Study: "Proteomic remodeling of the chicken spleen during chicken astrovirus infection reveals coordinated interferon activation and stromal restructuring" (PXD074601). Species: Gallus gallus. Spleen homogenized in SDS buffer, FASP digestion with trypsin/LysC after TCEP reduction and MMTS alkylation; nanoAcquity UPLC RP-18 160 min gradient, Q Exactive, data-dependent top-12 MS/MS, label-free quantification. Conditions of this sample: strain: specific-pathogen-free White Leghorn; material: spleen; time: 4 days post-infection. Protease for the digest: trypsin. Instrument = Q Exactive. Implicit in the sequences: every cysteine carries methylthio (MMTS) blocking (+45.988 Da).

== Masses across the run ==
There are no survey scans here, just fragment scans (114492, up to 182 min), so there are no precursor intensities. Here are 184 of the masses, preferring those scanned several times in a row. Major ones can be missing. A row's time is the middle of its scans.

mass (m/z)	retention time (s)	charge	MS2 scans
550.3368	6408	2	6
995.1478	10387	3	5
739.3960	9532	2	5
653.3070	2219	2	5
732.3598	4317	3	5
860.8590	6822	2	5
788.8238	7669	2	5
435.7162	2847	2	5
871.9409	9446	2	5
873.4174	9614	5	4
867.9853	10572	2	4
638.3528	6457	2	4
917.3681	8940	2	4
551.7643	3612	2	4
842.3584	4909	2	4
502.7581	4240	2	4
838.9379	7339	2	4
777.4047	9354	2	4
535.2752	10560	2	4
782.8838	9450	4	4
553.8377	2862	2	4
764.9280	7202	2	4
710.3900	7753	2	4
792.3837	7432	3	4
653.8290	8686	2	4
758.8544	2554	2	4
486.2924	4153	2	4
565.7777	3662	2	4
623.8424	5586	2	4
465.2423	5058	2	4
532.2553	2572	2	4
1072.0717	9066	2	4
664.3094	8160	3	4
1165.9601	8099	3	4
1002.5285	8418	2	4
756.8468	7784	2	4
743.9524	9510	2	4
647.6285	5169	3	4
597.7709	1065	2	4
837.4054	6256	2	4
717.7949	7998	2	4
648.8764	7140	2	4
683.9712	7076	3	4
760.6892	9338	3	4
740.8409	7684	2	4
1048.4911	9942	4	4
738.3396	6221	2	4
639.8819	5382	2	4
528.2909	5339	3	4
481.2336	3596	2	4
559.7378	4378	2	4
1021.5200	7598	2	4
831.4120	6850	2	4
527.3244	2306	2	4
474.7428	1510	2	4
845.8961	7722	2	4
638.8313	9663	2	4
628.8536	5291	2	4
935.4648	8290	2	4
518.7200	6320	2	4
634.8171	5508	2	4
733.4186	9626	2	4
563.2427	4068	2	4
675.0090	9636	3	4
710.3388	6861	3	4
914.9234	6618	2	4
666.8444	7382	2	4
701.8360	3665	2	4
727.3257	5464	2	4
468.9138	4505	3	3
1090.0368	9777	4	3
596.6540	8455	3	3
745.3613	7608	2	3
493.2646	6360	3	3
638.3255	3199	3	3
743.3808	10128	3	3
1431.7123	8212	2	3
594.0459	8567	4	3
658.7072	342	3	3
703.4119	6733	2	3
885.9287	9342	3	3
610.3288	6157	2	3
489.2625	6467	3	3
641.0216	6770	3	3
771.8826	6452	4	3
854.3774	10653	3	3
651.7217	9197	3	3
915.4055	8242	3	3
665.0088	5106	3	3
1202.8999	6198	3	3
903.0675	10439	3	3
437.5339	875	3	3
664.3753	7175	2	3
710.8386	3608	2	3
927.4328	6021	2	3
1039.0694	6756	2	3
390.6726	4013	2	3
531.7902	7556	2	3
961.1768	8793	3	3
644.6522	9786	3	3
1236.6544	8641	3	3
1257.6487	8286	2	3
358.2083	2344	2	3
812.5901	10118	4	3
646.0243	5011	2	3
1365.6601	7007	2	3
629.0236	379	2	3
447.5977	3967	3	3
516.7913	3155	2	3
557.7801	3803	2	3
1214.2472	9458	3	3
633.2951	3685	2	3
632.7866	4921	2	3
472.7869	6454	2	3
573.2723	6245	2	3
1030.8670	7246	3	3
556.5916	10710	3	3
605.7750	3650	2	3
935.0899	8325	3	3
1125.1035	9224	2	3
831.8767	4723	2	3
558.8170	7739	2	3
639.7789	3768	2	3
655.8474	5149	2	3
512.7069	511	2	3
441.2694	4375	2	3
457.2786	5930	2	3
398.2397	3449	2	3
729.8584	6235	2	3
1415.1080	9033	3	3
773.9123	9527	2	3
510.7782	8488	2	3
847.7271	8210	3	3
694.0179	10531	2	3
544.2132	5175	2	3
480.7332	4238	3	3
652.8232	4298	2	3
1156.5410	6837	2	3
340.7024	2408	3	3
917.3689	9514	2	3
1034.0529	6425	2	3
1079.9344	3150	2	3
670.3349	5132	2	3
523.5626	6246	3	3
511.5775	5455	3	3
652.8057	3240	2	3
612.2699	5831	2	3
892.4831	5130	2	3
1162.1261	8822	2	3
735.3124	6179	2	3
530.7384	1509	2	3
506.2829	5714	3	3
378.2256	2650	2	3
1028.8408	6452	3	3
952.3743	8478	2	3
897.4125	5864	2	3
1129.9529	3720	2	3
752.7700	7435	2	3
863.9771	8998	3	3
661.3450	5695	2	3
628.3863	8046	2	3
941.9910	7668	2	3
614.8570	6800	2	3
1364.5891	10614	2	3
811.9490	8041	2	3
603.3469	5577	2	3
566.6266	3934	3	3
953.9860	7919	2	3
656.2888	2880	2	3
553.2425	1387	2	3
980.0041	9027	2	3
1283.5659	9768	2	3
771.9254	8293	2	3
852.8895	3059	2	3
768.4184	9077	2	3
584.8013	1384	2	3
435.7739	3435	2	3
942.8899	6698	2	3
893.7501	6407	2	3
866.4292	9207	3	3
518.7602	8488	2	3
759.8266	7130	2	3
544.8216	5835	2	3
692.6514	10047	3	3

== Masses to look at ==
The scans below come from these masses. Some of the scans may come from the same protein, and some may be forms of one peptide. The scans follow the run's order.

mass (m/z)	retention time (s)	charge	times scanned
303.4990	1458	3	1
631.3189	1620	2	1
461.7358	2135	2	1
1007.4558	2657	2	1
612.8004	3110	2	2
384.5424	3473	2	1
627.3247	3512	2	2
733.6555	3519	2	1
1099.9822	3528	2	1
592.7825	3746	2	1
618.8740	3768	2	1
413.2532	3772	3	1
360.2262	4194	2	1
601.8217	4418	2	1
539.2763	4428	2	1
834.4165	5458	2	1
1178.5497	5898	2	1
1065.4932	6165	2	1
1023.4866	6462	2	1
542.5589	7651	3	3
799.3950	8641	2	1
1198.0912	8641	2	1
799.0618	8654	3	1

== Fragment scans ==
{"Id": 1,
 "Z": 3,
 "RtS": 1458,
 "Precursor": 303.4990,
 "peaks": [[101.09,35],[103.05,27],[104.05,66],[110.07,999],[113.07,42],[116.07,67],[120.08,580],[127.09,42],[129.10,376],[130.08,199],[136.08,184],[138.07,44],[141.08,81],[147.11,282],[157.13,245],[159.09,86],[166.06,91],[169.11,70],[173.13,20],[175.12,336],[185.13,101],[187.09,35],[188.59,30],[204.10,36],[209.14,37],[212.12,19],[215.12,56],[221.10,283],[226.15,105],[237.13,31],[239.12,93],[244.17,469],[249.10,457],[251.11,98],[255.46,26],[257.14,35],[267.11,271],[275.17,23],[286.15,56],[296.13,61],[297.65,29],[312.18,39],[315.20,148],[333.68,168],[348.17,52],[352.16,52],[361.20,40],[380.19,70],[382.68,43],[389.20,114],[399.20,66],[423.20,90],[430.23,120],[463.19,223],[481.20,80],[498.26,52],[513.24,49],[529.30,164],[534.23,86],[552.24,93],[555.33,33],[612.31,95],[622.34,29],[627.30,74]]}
Assigned peaks:
imm(H) 110.07
y2 244.17
y1-H2O 129.10
y1 147.11
y6(2+) 333.68
y5 529.30
y3 315.20
y4 430.23
y7-H2O(2+) 389.20
int HVDA 423.20
int EHVD 481.20
b3 380.19
int HVD 352.16
b5(2+) 297.65
Candidates:
1. LEHVDAPK (confidence 99%)
From: E3 SUMO-protein ligase RanBP2 (LOC776067, A0A8V0YKW9)

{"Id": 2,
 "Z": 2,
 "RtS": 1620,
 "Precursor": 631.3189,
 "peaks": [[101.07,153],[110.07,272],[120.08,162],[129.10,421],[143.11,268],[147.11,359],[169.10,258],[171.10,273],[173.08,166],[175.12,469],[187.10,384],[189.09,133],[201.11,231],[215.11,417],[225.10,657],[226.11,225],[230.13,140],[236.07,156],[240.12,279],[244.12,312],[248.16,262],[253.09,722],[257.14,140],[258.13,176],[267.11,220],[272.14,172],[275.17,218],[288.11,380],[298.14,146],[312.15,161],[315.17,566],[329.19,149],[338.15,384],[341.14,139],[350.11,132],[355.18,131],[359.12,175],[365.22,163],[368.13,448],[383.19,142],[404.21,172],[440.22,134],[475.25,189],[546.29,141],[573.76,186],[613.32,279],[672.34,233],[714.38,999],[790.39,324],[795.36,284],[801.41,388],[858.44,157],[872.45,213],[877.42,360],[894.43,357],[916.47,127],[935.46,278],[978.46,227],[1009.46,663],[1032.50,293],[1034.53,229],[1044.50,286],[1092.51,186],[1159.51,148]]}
Assigned peaks:
y1 175.12
y10 1032.50
imm(H) 110.07
y6 672.34
y8 858.44
b3-H2O 298.14
Candidates:
1. LN(+0.98)SSSVSVSSHR as its M+1 isotope (confidence 20%)
2. LNSSSVSVSSHR as its M+2 isotope (confidence 15%)
From: E3 SUMO-protein ligase RanBP2 (LOC776067, A0A8V0YKW9), if the peptide is right

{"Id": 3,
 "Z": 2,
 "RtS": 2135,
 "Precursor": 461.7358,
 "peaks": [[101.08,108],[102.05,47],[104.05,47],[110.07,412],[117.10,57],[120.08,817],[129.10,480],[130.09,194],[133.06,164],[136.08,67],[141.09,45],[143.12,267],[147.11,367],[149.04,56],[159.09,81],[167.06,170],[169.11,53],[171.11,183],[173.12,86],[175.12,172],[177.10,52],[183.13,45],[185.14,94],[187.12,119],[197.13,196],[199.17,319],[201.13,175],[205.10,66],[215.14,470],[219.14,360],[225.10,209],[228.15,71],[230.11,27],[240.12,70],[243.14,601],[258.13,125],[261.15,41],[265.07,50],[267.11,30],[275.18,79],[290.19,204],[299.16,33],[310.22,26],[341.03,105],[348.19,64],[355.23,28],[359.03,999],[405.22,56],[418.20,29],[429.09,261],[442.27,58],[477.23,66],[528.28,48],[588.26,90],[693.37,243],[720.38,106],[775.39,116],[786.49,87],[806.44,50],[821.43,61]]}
Assigned peaks:
imm(F) 120.08
y1 147.11
a3 290.19
y7 775.39
y5-NH3 588.26
b2 205.10
y4 477.23
y3 348.19
y2 261.15
y4-H2O(2+) 230.11
Candidates:
1. FGIQESNK (confidence 99%)
From: E3 SUMO-protein ligase RanBP2 (LOC776067, A0A8V0YKW9)

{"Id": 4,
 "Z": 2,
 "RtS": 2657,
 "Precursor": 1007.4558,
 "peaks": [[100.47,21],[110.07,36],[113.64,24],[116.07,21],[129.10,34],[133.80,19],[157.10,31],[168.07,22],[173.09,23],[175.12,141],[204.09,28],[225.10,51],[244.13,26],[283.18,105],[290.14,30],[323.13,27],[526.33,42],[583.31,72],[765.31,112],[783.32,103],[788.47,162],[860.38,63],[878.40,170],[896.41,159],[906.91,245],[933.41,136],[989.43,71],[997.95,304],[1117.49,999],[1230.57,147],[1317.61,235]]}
Assigned peaks:
y10 1117.49
prec-H2O(2+) 997.95
y17(2+) 906.91
y12 1317.61
b9-H2O 878.40
b9 896.41
y11 1230.57
y1 175.12
y8 933.41
b8-H2O 765.31
b8 783.32
int SH 225.10
imm(H) 110.07
y2 290.14
a2 173.09
Candidates:
1. EAPSSSHSIP(+15.99)APQMSAEDR as its M+1 isotope (confidence 85%)
From: Marginal zone B and B1 cell specific protein (MZB1, A0A8V0XSZ9)

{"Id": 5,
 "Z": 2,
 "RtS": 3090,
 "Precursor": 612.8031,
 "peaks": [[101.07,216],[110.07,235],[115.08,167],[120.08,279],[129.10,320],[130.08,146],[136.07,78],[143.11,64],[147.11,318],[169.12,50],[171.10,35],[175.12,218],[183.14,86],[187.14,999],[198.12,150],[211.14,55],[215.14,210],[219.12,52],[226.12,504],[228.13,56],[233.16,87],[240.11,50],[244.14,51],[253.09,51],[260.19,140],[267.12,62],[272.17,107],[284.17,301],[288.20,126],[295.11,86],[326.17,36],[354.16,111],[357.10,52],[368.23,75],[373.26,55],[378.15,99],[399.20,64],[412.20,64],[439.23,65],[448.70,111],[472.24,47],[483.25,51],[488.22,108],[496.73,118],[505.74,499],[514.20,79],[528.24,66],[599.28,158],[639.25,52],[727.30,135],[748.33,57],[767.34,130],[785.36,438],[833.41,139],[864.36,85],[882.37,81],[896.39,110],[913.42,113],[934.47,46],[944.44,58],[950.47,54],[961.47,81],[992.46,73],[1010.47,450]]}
Assigned peaks:
a2 187.14
int PQ 226.12
y8(2+) 505.74
y8 1010.47
y6 785.36
y1 147.11
y2 284.17
imm(H) 110.07
b2 215.14
y5 599.28
int PQWAED 727.30
y6-H2O 767.34
y8-H2O(2+) 496.73
y7 913.42
y7-NH3(2+) 448.70
y7-NH3 896.39
y8-H2O 992.46
y4 528.24
y3 399.20
int PQW 412.20
int LP 211.14
int DH 253.09
Candidates:
1. TLPQWAEDHK (confidence 99%)
From: E3 SUMO-protein ligase RanBP2 (LOC776067, A0A8V0YKW9)

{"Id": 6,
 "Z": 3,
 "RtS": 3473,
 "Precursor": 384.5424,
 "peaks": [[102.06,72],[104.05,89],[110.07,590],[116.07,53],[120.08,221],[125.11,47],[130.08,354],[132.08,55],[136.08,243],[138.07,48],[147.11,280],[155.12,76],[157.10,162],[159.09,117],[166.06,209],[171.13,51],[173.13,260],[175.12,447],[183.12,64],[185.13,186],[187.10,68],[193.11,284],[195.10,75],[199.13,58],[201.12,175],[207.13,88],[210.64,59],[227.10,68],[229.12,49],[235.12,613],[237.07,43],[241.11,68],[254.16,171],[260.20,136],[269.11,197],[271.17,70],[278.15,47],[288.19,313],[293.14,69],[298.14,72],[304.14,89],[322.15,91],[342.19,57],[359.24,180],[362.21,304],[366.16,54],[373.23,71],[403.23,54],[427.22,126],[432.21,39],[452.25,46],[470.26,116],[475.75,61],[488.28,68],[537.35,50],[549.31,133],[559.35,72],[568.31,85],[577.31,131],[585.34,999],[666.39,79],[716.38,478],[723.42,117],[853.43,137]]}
Assigned peaks:
y5 585.34
imm(H) 110.07
y6 716.38
y1 175.12
a2 173.13
y3 359.24
b2 201.12
y7 853.43
y7(2+) 427.22
int SPH 322.15
int SPH-H2O 304.14
imm(M) 104.05
y5-NH3 568.31
imm(E) 102.06
y4 488.28
y8(2+) 475.75
int PHM 366.16
Candidates:
1. LSPHMPEALR as its M+1 isotope (confidence 99%)
From: Marginal zone B and B1 cell specific protein (MZB1, A0A8V0XSZ9)

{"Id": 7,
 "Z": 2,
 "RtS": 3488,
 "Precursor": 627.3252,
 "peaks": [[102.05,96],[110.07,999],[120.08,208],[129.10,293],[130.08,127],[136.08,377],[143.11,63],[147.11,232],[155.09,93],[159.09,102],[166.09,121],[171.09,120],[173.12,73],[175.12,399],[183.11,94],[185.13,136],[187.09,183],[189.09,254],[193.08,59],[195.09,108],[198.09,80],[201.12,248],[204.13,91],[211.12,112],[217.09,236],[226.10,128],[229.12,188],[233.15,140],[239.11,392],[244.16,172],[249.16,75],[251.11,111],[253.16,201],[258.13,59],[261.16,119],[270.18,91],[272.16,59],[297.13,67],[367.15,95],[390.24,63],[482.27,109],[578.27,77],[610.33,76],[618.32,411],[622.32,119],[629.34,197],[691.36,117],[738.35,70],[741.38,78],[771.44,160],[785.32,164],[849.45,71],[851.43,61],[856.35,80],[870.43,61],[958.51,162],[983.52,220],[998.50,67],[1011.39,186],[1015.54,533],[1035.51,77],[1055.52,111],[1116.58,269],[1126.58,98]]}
Assigned peaks:
imm(H) 110.07
y10 1015.54
prec-H2O(2+) 618.32
y1 175.12
b2 239.11
y11 1116.58
y9 958.51
y6 691.36
y5 578.27
y10-NH3 998.50
Candidates:
1. HTGPGLLSMANR (confidence 99%)
From: E3 SUMO-protein ligase RanBP2 (LOC776067, A0A8V0YKW9)
Looks chimeric with: SEGENIMTSVGK (2+, m/z 626.30): y2 204.13, y4 390.24, y6 622.32, y8 849.45, y10 1035.51

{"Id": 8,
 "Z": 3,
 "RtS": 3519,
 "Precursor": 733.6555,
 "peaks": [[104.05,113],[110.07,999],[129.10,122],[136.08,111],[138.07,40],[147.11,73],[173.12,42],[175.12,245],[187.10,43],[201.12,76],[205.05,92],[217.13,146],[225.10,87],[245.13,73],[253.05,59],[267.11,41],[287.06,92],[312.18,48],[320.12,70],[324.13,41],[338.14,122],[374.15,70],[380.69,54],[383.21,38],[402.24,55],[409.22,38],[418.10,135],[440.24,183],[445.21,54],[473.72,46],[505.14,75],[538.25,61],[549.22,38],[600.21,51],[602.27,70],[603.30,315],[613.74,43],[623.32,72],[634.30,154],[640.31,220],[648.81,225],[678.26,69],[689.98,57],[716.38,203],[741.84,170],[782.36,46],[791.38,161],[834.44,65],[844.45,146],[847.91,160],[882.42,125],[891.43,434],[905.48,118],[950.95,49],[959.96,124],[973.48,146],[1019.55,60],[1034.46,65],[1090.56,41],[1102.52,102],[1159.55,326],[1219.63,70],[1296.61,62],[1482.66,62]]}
Assigned peaks:
imm(H) 110.07
y16(2+) 891.43
y10 1159.55
y5 603.30
y1 175.12
y11(2+) 648.81
y17(3+) 640.31
y6 716.38
y4 440.24
y13(2+) 741.84
y14(2+) 791.38
y15(2+) 847.91
y7 844.45
y8 973.48
b3 418.10
y16-H2O(2+) 882.42
y17(2+) 959.96
imm(M) 104.05
imm(Y) 136.08
y9 1102.52
int CH 287.06
int HS 225.10
b4 505.14
b12(2+) 678.26
y18(2+) 1034.46
y11 1296.61
y13 1482.66
a2 253.05
y18(3+) 689.98
b5-H2O 600.21
y17-H2O(2+) 950.95
y2 312.18
y14-H2O(2+) 782.36
b11(2+) 613.74
int EH 267.11
int GEH 324.13
b10(2+) 549.22
y3 383.21
Candidates:
1. MCHSLVGEHGEEQLYGAHR (confidence 99%)
From: Marginal zone B and B1 cell specific protein (MZB1, A0A8V0XSZ9)

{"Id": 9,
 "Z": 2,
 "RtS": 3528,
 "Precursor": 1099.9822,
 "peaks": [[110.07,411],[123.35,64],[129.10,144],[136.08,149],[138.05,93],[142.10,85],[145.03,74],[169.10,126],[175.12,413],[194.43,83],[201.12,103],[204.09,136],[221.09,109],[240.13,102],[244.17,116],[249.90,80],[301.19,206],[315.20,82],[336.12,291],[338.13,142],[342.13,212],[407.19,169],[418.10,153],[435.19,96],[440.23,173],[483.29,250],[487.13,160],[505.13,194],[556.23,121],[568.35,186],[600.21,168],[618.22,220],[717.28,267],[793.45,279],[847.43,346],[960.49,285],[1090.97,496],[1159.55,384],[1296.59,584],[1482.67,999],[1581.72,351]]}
The same neutral mass as scan 8, at another charge and at about the same time. The peaks in common include that scan's b3, b4, y1, y4, y10, y11 and y13.
Assigned peaks:
y13 1482.67
y11 1296.59
prec-H2O(2+) 1090.97
y1 175.12
imm(H) 110.07
y10 1159.55
y14 1581.72
b6 717.28
b5 618.22
b4 505.13
y4 440.23
b5-H2O 600.21
b4-H2O 487.13
b3 418.10
imm(Y) 136.08
int YG 221.09
int SL 201.12
Candidates:
1. MCHSLVGEHGEEQLYGAHR (confidence 90%)
From: Marginal zone B and B1 cell specific protein (MZB1, A0A8V0XSZ9)

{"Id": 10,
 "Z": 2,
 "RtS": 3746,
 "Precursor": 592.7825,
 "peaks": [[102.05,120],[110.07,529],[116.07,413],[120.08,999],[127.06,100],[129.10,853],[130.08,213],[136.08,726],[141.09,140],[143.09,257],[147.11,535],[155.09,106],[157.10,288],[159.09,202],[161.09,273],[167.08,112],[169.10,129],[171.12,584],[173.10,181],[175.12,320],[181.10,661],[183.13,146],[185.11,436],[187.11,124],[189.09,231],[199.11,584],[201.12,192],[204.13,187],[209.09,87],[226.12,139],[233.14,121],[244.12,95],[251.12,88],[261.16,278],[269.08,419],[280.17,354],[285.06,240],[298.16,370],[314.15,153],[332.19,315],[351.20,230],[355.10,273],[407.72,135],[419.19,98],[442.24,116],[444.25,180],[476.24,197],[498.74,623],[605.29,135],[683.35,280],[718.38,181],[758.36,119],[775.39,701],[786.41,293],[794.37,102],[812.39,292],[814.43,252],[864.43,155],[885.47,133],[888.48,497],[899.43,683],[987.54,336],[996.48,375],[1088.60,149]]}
Assigned peaks:
imm(F) 120.08
y8 899.43
y9(2+) 498.74
y9 996.48
y7 812.39
y6 683.35
a2 161.09
b2 189.09
y3 351.20
y2 204.13
imm(E) 102.05
Candidates:
1. STPSEGFQFGK (confidence 99%)
From: E3 SUMO-protein ligase RanBP2 (LOC776067, A0A8V0YKW9)
Looks chimeric with: PTVLGLEGSANK (2+, m/z 593.33): y3 332.19, y5 476.24, y6 605.29, y8 775.39, y9 888.48, y10 987.54, y11 1088.60

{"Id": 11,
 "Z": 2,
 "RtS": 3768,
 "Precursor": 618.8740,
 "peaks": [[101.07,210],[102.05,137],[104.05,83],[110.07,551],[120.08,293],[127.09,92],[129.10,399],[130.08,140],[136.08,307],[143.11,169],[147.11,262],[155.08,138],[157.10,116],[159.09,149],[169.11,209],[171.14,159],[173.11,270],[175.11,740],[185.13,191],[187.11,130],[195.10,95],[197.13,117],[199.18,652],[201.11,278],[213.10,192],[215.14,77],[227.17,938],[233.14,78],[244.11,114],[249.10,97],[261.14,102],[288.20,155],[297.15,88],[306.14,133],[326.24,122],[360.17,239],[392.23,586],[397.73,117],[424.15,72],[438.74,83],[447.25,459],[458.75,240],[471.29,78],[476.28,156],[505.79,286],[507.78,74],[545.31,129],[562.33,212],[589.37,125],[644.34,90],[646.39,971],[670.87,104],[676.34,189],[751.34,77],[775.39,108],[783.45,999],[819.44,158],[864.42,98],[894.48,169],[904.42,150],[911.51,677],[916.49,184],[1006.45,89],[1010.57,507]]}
Assigned peaks:
y7 783.45
y6 646.39
b2 227.17
y8 911.51
a2 199.18
y7(2+) 392.23
imm(H) 110.07
y9 1010.57
y8-H2O(2+) 447.25
y9(2+) 505.79
y10(2+) 562.33
imm(Q) 101.07
y8-NH3 894.48
y4 476.28
y2 288.20
y5 589.37
b3 326.24
int TL-H2O 197.13
int TL 215.14
Candidates:
1. LLVQHGLSTLR (confidence 99%)
From: E3 SUMO-protein ligase RanBP2 (LOC776067, A0A8V0YKW9)

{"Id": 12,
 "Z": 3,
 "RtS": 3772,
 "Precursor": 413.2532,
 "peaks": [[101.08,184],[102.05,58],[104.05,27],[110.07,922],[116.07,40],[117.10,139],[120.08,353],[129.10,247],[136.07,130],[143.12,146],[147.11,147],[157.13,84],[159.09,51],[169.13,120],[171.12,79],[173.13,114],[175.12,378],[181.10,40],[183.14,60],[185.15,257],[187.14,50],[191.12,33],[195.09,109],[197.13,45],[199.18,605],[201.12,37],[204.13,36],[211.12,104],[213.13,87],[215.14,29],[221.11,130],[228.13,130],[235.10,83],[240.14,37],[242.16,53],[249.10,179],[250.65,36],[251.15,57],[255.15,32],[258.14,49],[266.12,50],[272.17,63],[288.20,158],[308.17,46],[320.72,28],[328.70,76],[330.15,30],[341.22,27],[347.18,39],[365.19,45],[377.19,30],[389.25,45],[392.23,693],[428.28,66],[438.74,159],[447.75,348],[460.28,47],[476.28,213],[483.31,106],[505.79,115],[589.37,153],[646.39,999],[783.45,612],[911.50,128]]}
Assigned peaks:
y6 646.39
imm(H) 110.07
y7(2+) 392.23
y7 783.45
a2 199.18
y1 175.12
y8-NH3(2+) 447.75
y4 476.28
y2 288.20
y5 589.37
int VQ 228.13
y8 911.50
y9(2+) 505.79
int QH 266.12
int TL-CO 187.14
int GLS 258.14
int HGL 308.17
int TL-H2O 197.13
int VQH 365.19
y3 389.25
int GLS-H2O 240.14
int TL 215.14
int LVQ 341.22
Candidates:
1. LLVQHGLSTLR as its M+1 isotope (confidence 99%)
From: E3 SUMO-protein ligase RanBP2 (LOC776067, A0A8V0YKW9)

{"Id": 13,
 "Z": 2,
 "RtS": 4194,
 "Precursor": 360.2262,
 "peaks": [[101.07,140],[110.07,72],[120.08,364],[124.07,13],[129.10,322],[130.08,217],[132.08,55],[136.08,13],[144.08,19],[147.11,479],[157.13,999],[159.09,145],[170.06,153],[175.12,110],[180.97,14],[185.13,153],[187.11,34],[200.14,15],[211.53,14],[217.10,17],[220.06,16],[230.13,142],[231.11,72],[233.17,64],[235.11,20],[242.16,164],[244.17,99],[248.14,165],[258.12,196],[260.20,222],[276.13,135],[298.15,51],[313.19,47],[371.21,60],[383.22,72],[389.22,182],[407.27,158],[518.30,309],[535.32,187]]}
Assigned peaks: nothing assigned
Candidates: no confident match

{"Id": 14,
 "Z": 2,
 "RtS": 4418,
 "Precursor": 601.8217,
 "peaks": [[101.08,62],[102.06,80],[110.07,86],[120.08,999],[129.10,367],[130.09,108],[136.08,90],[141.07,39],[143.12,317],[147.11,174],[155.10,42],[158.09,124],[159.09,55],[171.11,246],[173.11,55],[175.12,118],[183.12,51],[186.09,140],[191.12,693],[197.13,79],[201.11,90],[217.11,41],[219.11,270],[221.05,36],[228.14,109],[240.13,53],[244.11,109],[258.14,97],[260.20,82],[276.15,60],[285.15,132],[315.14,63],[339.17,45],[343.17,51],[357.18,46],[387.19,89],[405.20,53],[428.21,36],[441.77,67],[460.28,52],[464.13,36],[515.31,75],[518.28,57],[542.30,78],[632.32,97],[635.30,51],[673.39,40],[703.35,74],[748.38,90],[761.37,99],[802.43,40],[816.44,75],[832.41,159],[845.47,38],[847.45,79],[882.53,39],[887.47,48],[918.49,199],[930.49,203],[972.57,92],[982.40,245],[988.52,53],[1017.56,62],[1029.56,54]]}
Assigned peaks:
y8 918.49
b3 285.15
a2 158.09
y1 175.12
y6 748.38
y7 847.45
y9 1017.56
y5 635.30
Candidates:
1. NAVAVLEETTR (confidence 90%)
From: E3 SUMO-protein ligase RanBP2 (LOC776067, A0A8V0YKW9)

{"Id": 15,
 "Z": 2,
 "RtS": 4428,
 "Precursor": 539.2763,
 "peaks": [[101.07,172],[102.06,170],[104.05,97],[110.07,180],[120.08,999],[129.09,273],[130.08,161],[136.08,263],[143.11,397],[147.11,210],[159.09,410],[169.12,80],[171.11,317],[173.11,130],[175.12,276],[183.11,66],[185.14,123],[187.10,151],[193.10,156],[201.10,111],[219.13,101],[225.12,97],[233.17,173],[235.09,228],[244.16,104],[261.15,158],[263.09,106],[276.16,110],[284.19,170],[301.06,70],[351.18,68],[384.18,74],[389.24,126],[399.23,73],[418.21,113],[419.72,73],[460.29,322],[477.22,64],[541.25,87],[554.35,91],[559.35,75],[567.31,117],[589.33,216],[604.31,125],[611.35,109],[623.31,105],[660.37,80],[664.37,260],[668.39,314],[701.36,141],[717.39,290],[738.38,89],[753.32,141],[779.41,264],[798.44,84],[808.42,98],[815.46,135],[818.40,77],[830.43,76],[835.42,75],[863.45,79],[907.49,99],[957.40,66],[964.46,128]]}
Assigned peaks:
a2 235.09
y1 147.11
imm(Q) 101.07
imm(E) 102.06
y7 815.46
y8 964.46
b2 263.09
y7-NH3 798.44
y5 559.35
y7-H2O(2+) 399.23
Candidates:
1. LCQQVEALK (confidence 65%)
From: E3 SUMO-protein ligase RanBP2 (LOC776067, A0A8V0YKW9), if the peptide is right

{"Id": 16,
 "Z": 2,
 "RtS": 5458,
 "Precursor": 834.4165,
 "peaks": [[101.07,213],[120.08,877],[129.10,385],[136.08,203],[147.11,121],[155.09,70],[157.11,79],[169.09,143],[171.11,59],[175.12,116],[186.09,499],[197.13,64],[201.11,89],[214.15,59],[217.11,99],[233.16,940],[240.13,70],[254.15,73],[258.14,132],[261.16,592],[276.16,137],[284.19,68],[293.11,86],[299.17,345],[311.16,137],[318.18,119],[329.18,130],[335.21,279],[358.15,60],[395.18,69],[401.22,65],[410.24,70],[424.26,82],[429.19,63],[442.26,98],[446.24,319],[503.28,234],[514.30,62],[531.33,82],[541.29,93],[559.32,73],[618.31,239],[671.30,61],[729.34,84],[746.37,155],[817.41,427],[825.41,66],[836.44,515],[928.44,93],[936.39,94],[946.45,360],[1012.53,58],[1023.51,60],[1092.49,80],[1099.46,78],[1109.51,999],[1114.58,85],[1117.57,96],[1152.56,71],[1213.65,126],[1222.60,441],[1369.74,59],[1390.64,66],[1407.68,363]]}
Assigned peaks:
y9 1109.51
a2 233.16
imm(F) 120.08
b2 261.16
int GQ 186.09
y10 1222.60
y7 817.41
y12 1407.68
y8 946.45
int LGQ 299.17
b4 446.24
y5 618.31
y4 503.28
imm(Y) 136.08
y6 746.37
y2 276.16
y2-H2O 258.14
y1 147.11
b3 318.18
y8-H2O 928.44
int YE 293.11
y6-NH3 729.34
a5 531.33
y9-NH3 1092.49
b5 559.32
prec-H2O(2+) 825.41
y12-NH3 1390.64
int LG 171.11
Candidates:
1. FLGQIYEAQDNIEK (confidence 99%)
From: a variant or close relative of E3 SUMO-protein ligase RanBP2 (LOC776067, A0A8V0YKW9)

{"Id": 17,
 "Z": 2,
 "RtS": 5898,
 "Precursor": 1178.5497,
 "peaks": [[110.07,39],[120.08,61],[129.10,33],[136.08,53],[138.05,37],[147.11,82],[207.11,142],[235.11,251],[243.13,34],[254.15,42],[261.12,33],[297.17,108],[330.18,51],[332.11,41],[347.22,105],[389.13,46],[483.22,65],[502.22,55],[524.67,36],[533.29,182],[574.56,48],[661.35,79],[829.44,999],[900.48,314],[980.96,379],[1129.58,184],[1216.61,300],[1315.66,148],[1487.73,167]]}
Assigned peaks:
y8 829.44
y9 900.48
y12 1216.61
b2 235.11
y11 1129.58
y5 533.29
y15 1487.73
y13 1315.66
a2 207.11
y3 347.22
y1 147.11
y6 661.35
int PAQGE 483.22
imm(F) 120.08
b3-H2O 330.18
int GTDD 389.13
int TDD 332.11
int EL 243.13
y1-H2O 129.10
Candidates:
1. SFLGTDDMGDVSTQAPAQGELSK as its M+2 isotope (confidence 99%)
From: E3 SUMO-protein ligase RanBP2 (LOC776067, A0A8V0YKW9)

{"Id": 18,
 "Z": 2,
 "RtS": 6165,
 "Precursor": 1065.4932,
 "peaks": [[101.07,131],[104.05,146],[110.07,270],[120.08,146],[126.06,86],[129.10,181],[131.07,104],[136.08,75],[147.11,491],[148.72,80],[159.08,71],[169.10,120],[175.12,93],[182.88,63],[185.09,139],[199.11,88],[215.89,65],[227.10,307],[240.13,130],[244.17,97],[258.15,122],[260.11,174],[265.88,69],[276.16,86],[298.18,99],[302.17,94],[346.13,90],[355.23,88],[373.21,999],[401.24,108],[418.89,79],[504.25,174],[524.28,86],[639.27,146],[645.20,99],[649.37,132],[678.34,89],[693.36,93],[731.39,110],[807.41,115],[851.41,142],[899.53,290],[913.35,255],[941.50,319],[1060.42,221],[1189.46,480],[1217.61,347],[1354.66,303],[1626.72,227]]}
Assigned peaks:
y3 373.21
b10 1189.46
y10 1217.61
y8 941.50
int EP 227.10
y11 1354.66
imm(H) 110.07
b8 913.35
b14 1626.72
b9 1060.42
y1-H2O 129.10
int QM 260.11
y4 504.25
imm(F) 120.08
imm(M) 104.05
imm(Q) 101.07
y2-H2O 258.15
y6 731.39
b6-H2O 645.20
b3 346.13
int EP-CO 199.11
y2 276.16
Candidates:
1. TEDSDDIHFEPIVQMPEK (confidence 99%)
From: E3 SUMO-protein ligase RanBP2 (LOC776067, A0A8V0YKW9)

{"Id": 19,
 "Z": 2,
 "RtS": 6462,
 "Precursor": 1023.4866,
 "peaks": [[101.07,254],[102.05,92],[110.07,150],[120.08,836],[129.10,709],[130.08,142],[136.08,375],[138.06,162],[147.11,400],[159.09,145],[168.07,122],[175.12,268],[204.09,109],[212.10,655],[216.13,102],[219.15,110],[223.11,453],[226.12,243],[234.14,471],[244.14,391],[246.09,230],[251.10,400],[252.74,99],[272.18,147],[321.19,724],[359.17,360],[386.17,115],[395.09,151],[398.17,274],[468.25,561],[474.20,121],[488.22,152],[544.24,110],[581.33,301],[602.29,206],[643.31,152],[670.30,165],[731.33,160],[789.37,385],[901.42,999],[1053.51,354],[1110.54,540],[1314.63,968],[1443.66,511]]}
Assigned peaks:
y17(2+) 901.42
y13 1314.63
imm(F) 120.08
y1-H2O 129.10
int PN 212.10
y4 468.25
y11 1110.54
y14 1443.66
y2 234.14
y1 147.11
b15(2+) 789.37
int PNF 359.17
y5 581.33
imm(Q) 101.07
b2-H2O 226.12
b5 602.29
b6 731.33
a2 216.13
Candidates:
1. KDPNFEGFSGAGEQLFSSK as its M+1 isotope (confidence 90%)
From: E3 SUMO-protein ligase RanBP2 (LOC776067, A0A8V0YKW9)

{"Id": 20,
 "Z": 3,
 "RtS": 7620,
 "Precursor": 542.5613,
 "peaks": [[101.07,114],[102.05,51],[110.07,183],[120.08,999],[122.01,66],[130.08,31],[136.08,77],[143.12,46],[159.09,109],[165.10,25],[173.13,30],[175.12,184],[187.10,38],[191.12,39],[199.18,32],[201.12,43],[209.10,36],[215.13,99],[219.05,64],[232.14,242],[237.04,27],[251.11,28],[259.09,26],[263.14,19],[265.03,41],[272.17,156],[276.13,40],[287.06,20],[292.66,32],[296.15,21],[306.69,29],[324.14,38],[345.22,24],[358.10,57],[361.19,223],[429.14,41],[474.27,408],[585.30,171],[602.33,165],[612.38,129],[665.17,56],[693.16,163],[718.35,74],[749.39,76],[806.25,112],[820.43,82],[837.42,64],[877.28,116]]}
Assigned peaks:
imm(F) 120.08
y4 474.27
y2 232.14
y3 361.19
y1 175.12
imm(H) 110.07
y5-NH3 585.30
y5 602.33
b6 693.16
b8 877.28
imm(Q) 101.07
b7 806.25
y7 820.43
y6 749.39
int ACH 358.10
a6 665.17
int ACHA 429.14
b2 265.03
int FQ 276.13
int HA 209.10
y5-H2O(2+) 292.66
a2 237.04
int CH 287.06
Candidates:
1. CDACHAIAFQLEGR (confidence 99%)
From: Marginal zone B and B1 cell specific protein (MZB1, A0A8V0XSZ9)

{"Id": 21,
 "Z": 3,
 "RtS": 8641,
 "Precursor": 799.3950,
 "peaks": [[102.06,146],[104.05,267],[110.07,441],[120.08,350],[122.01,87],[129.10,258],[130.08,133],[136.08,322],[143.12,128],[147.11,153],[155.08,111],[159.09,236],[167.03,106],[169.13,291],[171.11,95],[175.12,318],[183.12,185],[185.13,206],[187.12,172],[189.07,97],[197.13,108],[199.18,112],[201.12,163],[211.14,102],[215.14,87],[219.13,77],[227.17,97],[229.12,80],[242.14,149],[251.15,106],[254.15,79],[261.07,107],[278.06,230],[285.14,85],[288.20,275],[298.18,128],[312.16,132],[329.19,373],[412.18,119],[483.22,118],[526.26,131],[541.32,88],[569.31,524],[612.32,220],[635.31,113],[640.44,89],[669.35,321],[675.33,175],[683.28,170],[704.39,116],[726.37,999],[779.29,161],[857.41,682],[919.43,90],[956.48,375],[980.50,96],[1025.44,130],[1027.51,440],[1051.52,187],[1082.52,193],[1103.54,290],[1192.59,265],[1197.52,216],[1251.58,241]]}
Assigned peaks:
y7 726.37
y8 857.41
b6 569.31
y10 1027.51
y9 956.48
y3 329.19
y6 669.35
y1 175.12
imm(M) 104.05
b13-H2O 1251.58
imm(W) 159.09
y5 612.32
b11 1051.52
imm(E) 102.06
y3-NH3 312.16
int PGQE 412.18
int PGQEA 483.22
int GP 155.08
int MG 189.07
b10 980.50
a6 541.32
Candidates:
1. LMGPGLPGQEAMSVAVMGGPWPGR as its M+1 isotope (confidence 90%)
From: Marginal zone B and B1 cell specific protein (MZB1, A0A8V0XSZ9)

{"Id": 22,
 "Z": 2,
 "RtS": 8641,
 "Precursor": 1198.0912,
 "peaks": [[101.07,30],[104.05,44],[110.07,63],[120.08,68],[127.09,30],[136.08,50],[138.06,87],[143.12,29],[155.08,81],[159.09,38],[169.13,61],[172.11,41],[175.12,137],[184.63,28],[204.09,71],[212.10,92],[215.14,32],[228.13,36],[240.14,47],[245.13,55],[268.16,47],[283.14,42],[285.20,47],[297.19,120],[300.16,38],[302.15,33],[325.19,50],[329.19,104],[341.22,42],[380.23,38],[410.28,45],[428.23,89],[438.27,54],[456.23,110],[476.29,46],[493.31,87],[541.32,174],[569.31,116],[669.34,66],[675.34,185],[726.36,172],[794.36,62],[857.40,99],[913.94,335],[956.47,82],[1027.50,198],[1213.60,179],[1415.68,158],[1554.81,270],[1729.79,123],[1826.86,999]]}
Assigned peaks:
y18 1826.86
y18(2+) 913.94
y10 1027.50
y12 1213.60
a6 541.32
y7 726.36
y14 1415.68
y1 175.12
y17 1729.79
b6 569.31
b5 456.23
y3 329.19
y8 857.40
int GPG 212.10
a5 428.23
y9 956.47
int GP 155.08
y6 669.34
b2 245.13
int GPGL 325.19
int PGL 268.16
imm(M) 104.05
imm(W) 159.09
b3 302.15
imm(Q) 101.07
int GP-CO 127.09
Candidates:
1. LMGPGLPGQEAMSVAVMGGPWPGR (confidence 99%)
From: Marginal zone B and B1 cell specific protein (MZB1, A0A8V0XSZ9)

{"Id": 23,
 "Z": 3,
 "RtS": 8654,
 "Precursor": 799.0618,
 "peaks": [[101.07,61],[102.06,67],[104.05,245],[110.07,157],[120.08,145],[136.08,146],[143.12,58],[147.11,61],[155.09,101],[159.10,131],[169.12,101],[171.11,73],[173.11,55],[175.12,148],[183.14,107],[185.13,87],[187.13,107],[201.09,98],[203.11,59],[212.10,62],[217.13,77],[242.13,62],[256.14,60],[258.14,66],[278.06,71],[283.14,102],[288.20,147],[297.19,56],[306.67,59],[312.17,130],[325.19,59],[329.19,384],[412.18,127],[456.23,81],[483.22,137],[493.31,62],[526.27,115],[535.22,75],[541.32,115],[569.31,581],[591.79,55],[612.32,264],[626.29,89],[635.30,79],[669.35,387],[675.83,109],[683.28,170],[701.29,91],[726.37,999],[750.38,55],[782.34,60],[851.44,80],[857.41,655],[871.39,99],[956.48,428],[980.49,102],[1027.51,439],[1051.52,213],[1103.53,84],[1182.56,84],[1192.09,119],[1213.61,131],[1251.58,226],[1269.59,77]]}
The same neutral mass as scan 22, at another charge and at about the same time. The peaks in common include that scan's y1, y3, y6, y7, y8, y9, y10 and y12.
Assigned peaks:
y7 726.37
y8 857.41
b6 569.31
y10 1027.51
y9 956.48
y6 669.35
y3 329.19
y5 612.32
imm(M) 104.05
b13-H2O 1251.58
b11 1051.52
y1 175.12
int PGQEA 483.22
y12 1213.61
y3-NH3 312.17
int PGQE 412.18
b10 980.49
int PGQ 283.14
int EA 201.09
b12 1182.56
b5 456.23
b9 851.44
b13 1269.59
int GL 171.11
imm(E) 102.06
y4(2+) 258.14
int GPG 212.10
imm(Q) 101.07
y5(2+) 306.67
int GPGL 325.19
int GL-CO 143.12
Candidates:
1. LMGPGLPGQEAMSVAVMGGPWPGR (confidence 99%)
From: Marginal zone B and B1 cell specific protein (MZB1, A0A8V0XSZ9)

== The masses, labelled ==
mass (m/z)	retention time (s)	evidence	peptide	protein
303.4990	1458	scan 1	LEHVDAPK	E3 SUMO-protein ligase RanBP2 (A0A8V0YKW9)
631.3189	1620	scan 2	LN(+0.98)SSSVSVSSHR as its M+1 isotope (only a guess)	E3 SUMO-protein ligase RanBP2 (A0A8V0YKW9), if the peptide is right
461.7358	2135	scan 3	FGIQESNK	E3 SUMO-protein ligase RanBP2 (A0A8V0YKW9)
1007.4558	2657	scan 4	EAPSSSHSIP(+15.99)APQMSAEDR as its M+1 isotope	MZB1
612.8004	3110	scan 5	TLPQWAEDHK	E3 SUMO-protein ligase RanBP2 (A0A8V0YKW9)
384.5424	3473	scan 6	LSPHMPEALR as its M+1 isotope	MZB1
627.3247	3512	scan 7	HTGPGLLSMANR	E3 SUMO-protein ligase RanBP2 (A0A8V0YKW9)
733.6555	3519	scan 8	MCHSLVGEHGEEQLYGAHR	MZB1
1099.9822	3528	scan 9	MCHSLVGEHGEEQLYGAHR	MZB1
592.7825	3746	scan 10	STPSEGFQFGK	E3 SUMO-protein ligase RanBP2 (A0A8V0YKW9)
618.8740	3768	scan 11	LLVQHGLSTLR	E3 SUMO-protein ligase RanBP2 (A0A8V0YKW9)
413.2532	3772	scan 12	LLVQHGLSTLR as its M+1 isotope	E3 SUMO-protein ligase RanBP2 (A0A8V0YKW9)
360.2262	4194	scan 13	unassigned	-
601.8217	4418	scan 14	NAVAVLEETTR	E3 SUMO-protein ligase RanBP2 (A0A8V0YKW9)
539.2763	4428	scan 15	LCQQVEALK (uncertain)	E3 SUMO-protein ligase RanBP2 (A0A8V0YKW9), if the peptide is right
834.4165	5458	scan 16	FLGQIYEAQDNIEK	a variant or close relative of E3 SUMO-protein ligase RanBP2 (A0A8V0YKW9)
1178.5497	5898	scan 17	SFLGTDDMGDVSTQAPAQGELSK as its M+2 isotope	E3 SUMO-protein ligase RanBP2 (A0A8V0YKW9)
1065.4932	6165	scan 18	TEDSDDIHFEPIVQMPEK	E3 SUMO-protein ligase RanBP2 (A0A8V0YKW9)
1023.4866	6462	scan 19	KDPNFEGFSGAGEQLFSSK as its M+1 isotope	E3 SUMO-protein ligase RanBP2 (A0A8V0YKW9)
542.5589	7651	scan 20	CDACHAIAFQLEGR	MZB1
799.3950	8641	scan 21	LMGPGLPGQEAMSVAVMGGPWPGR as its M+1 isotope	MZB1
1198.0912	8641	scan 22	LMGPGLPGQEAMSVAVMGGPWPGR	MZB1
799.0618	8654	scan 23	LMGPGLPGQEAMSVAVMGGPWPGR	MZB1

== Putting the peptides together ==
- Scans 1, 3, 5, 7, 10, 11, 12, 14, 16, 17, 18 and 19: 11 peptides of E3 SUMO-protein ligase RanBP2 (LOC776067, A0A8V0YKW9) or of its close relatives. Scans 2 and 15 may belong here too.
- Scans 4, 6, 8, 9, 20, 21, 22 and 23: 5 peptides of Marginal zone B and B1 cell specific protein (MZB1, A0A8V0XSZ9). These scans cover residues 27-69, 113-136 and 140-158 of its 197 residues.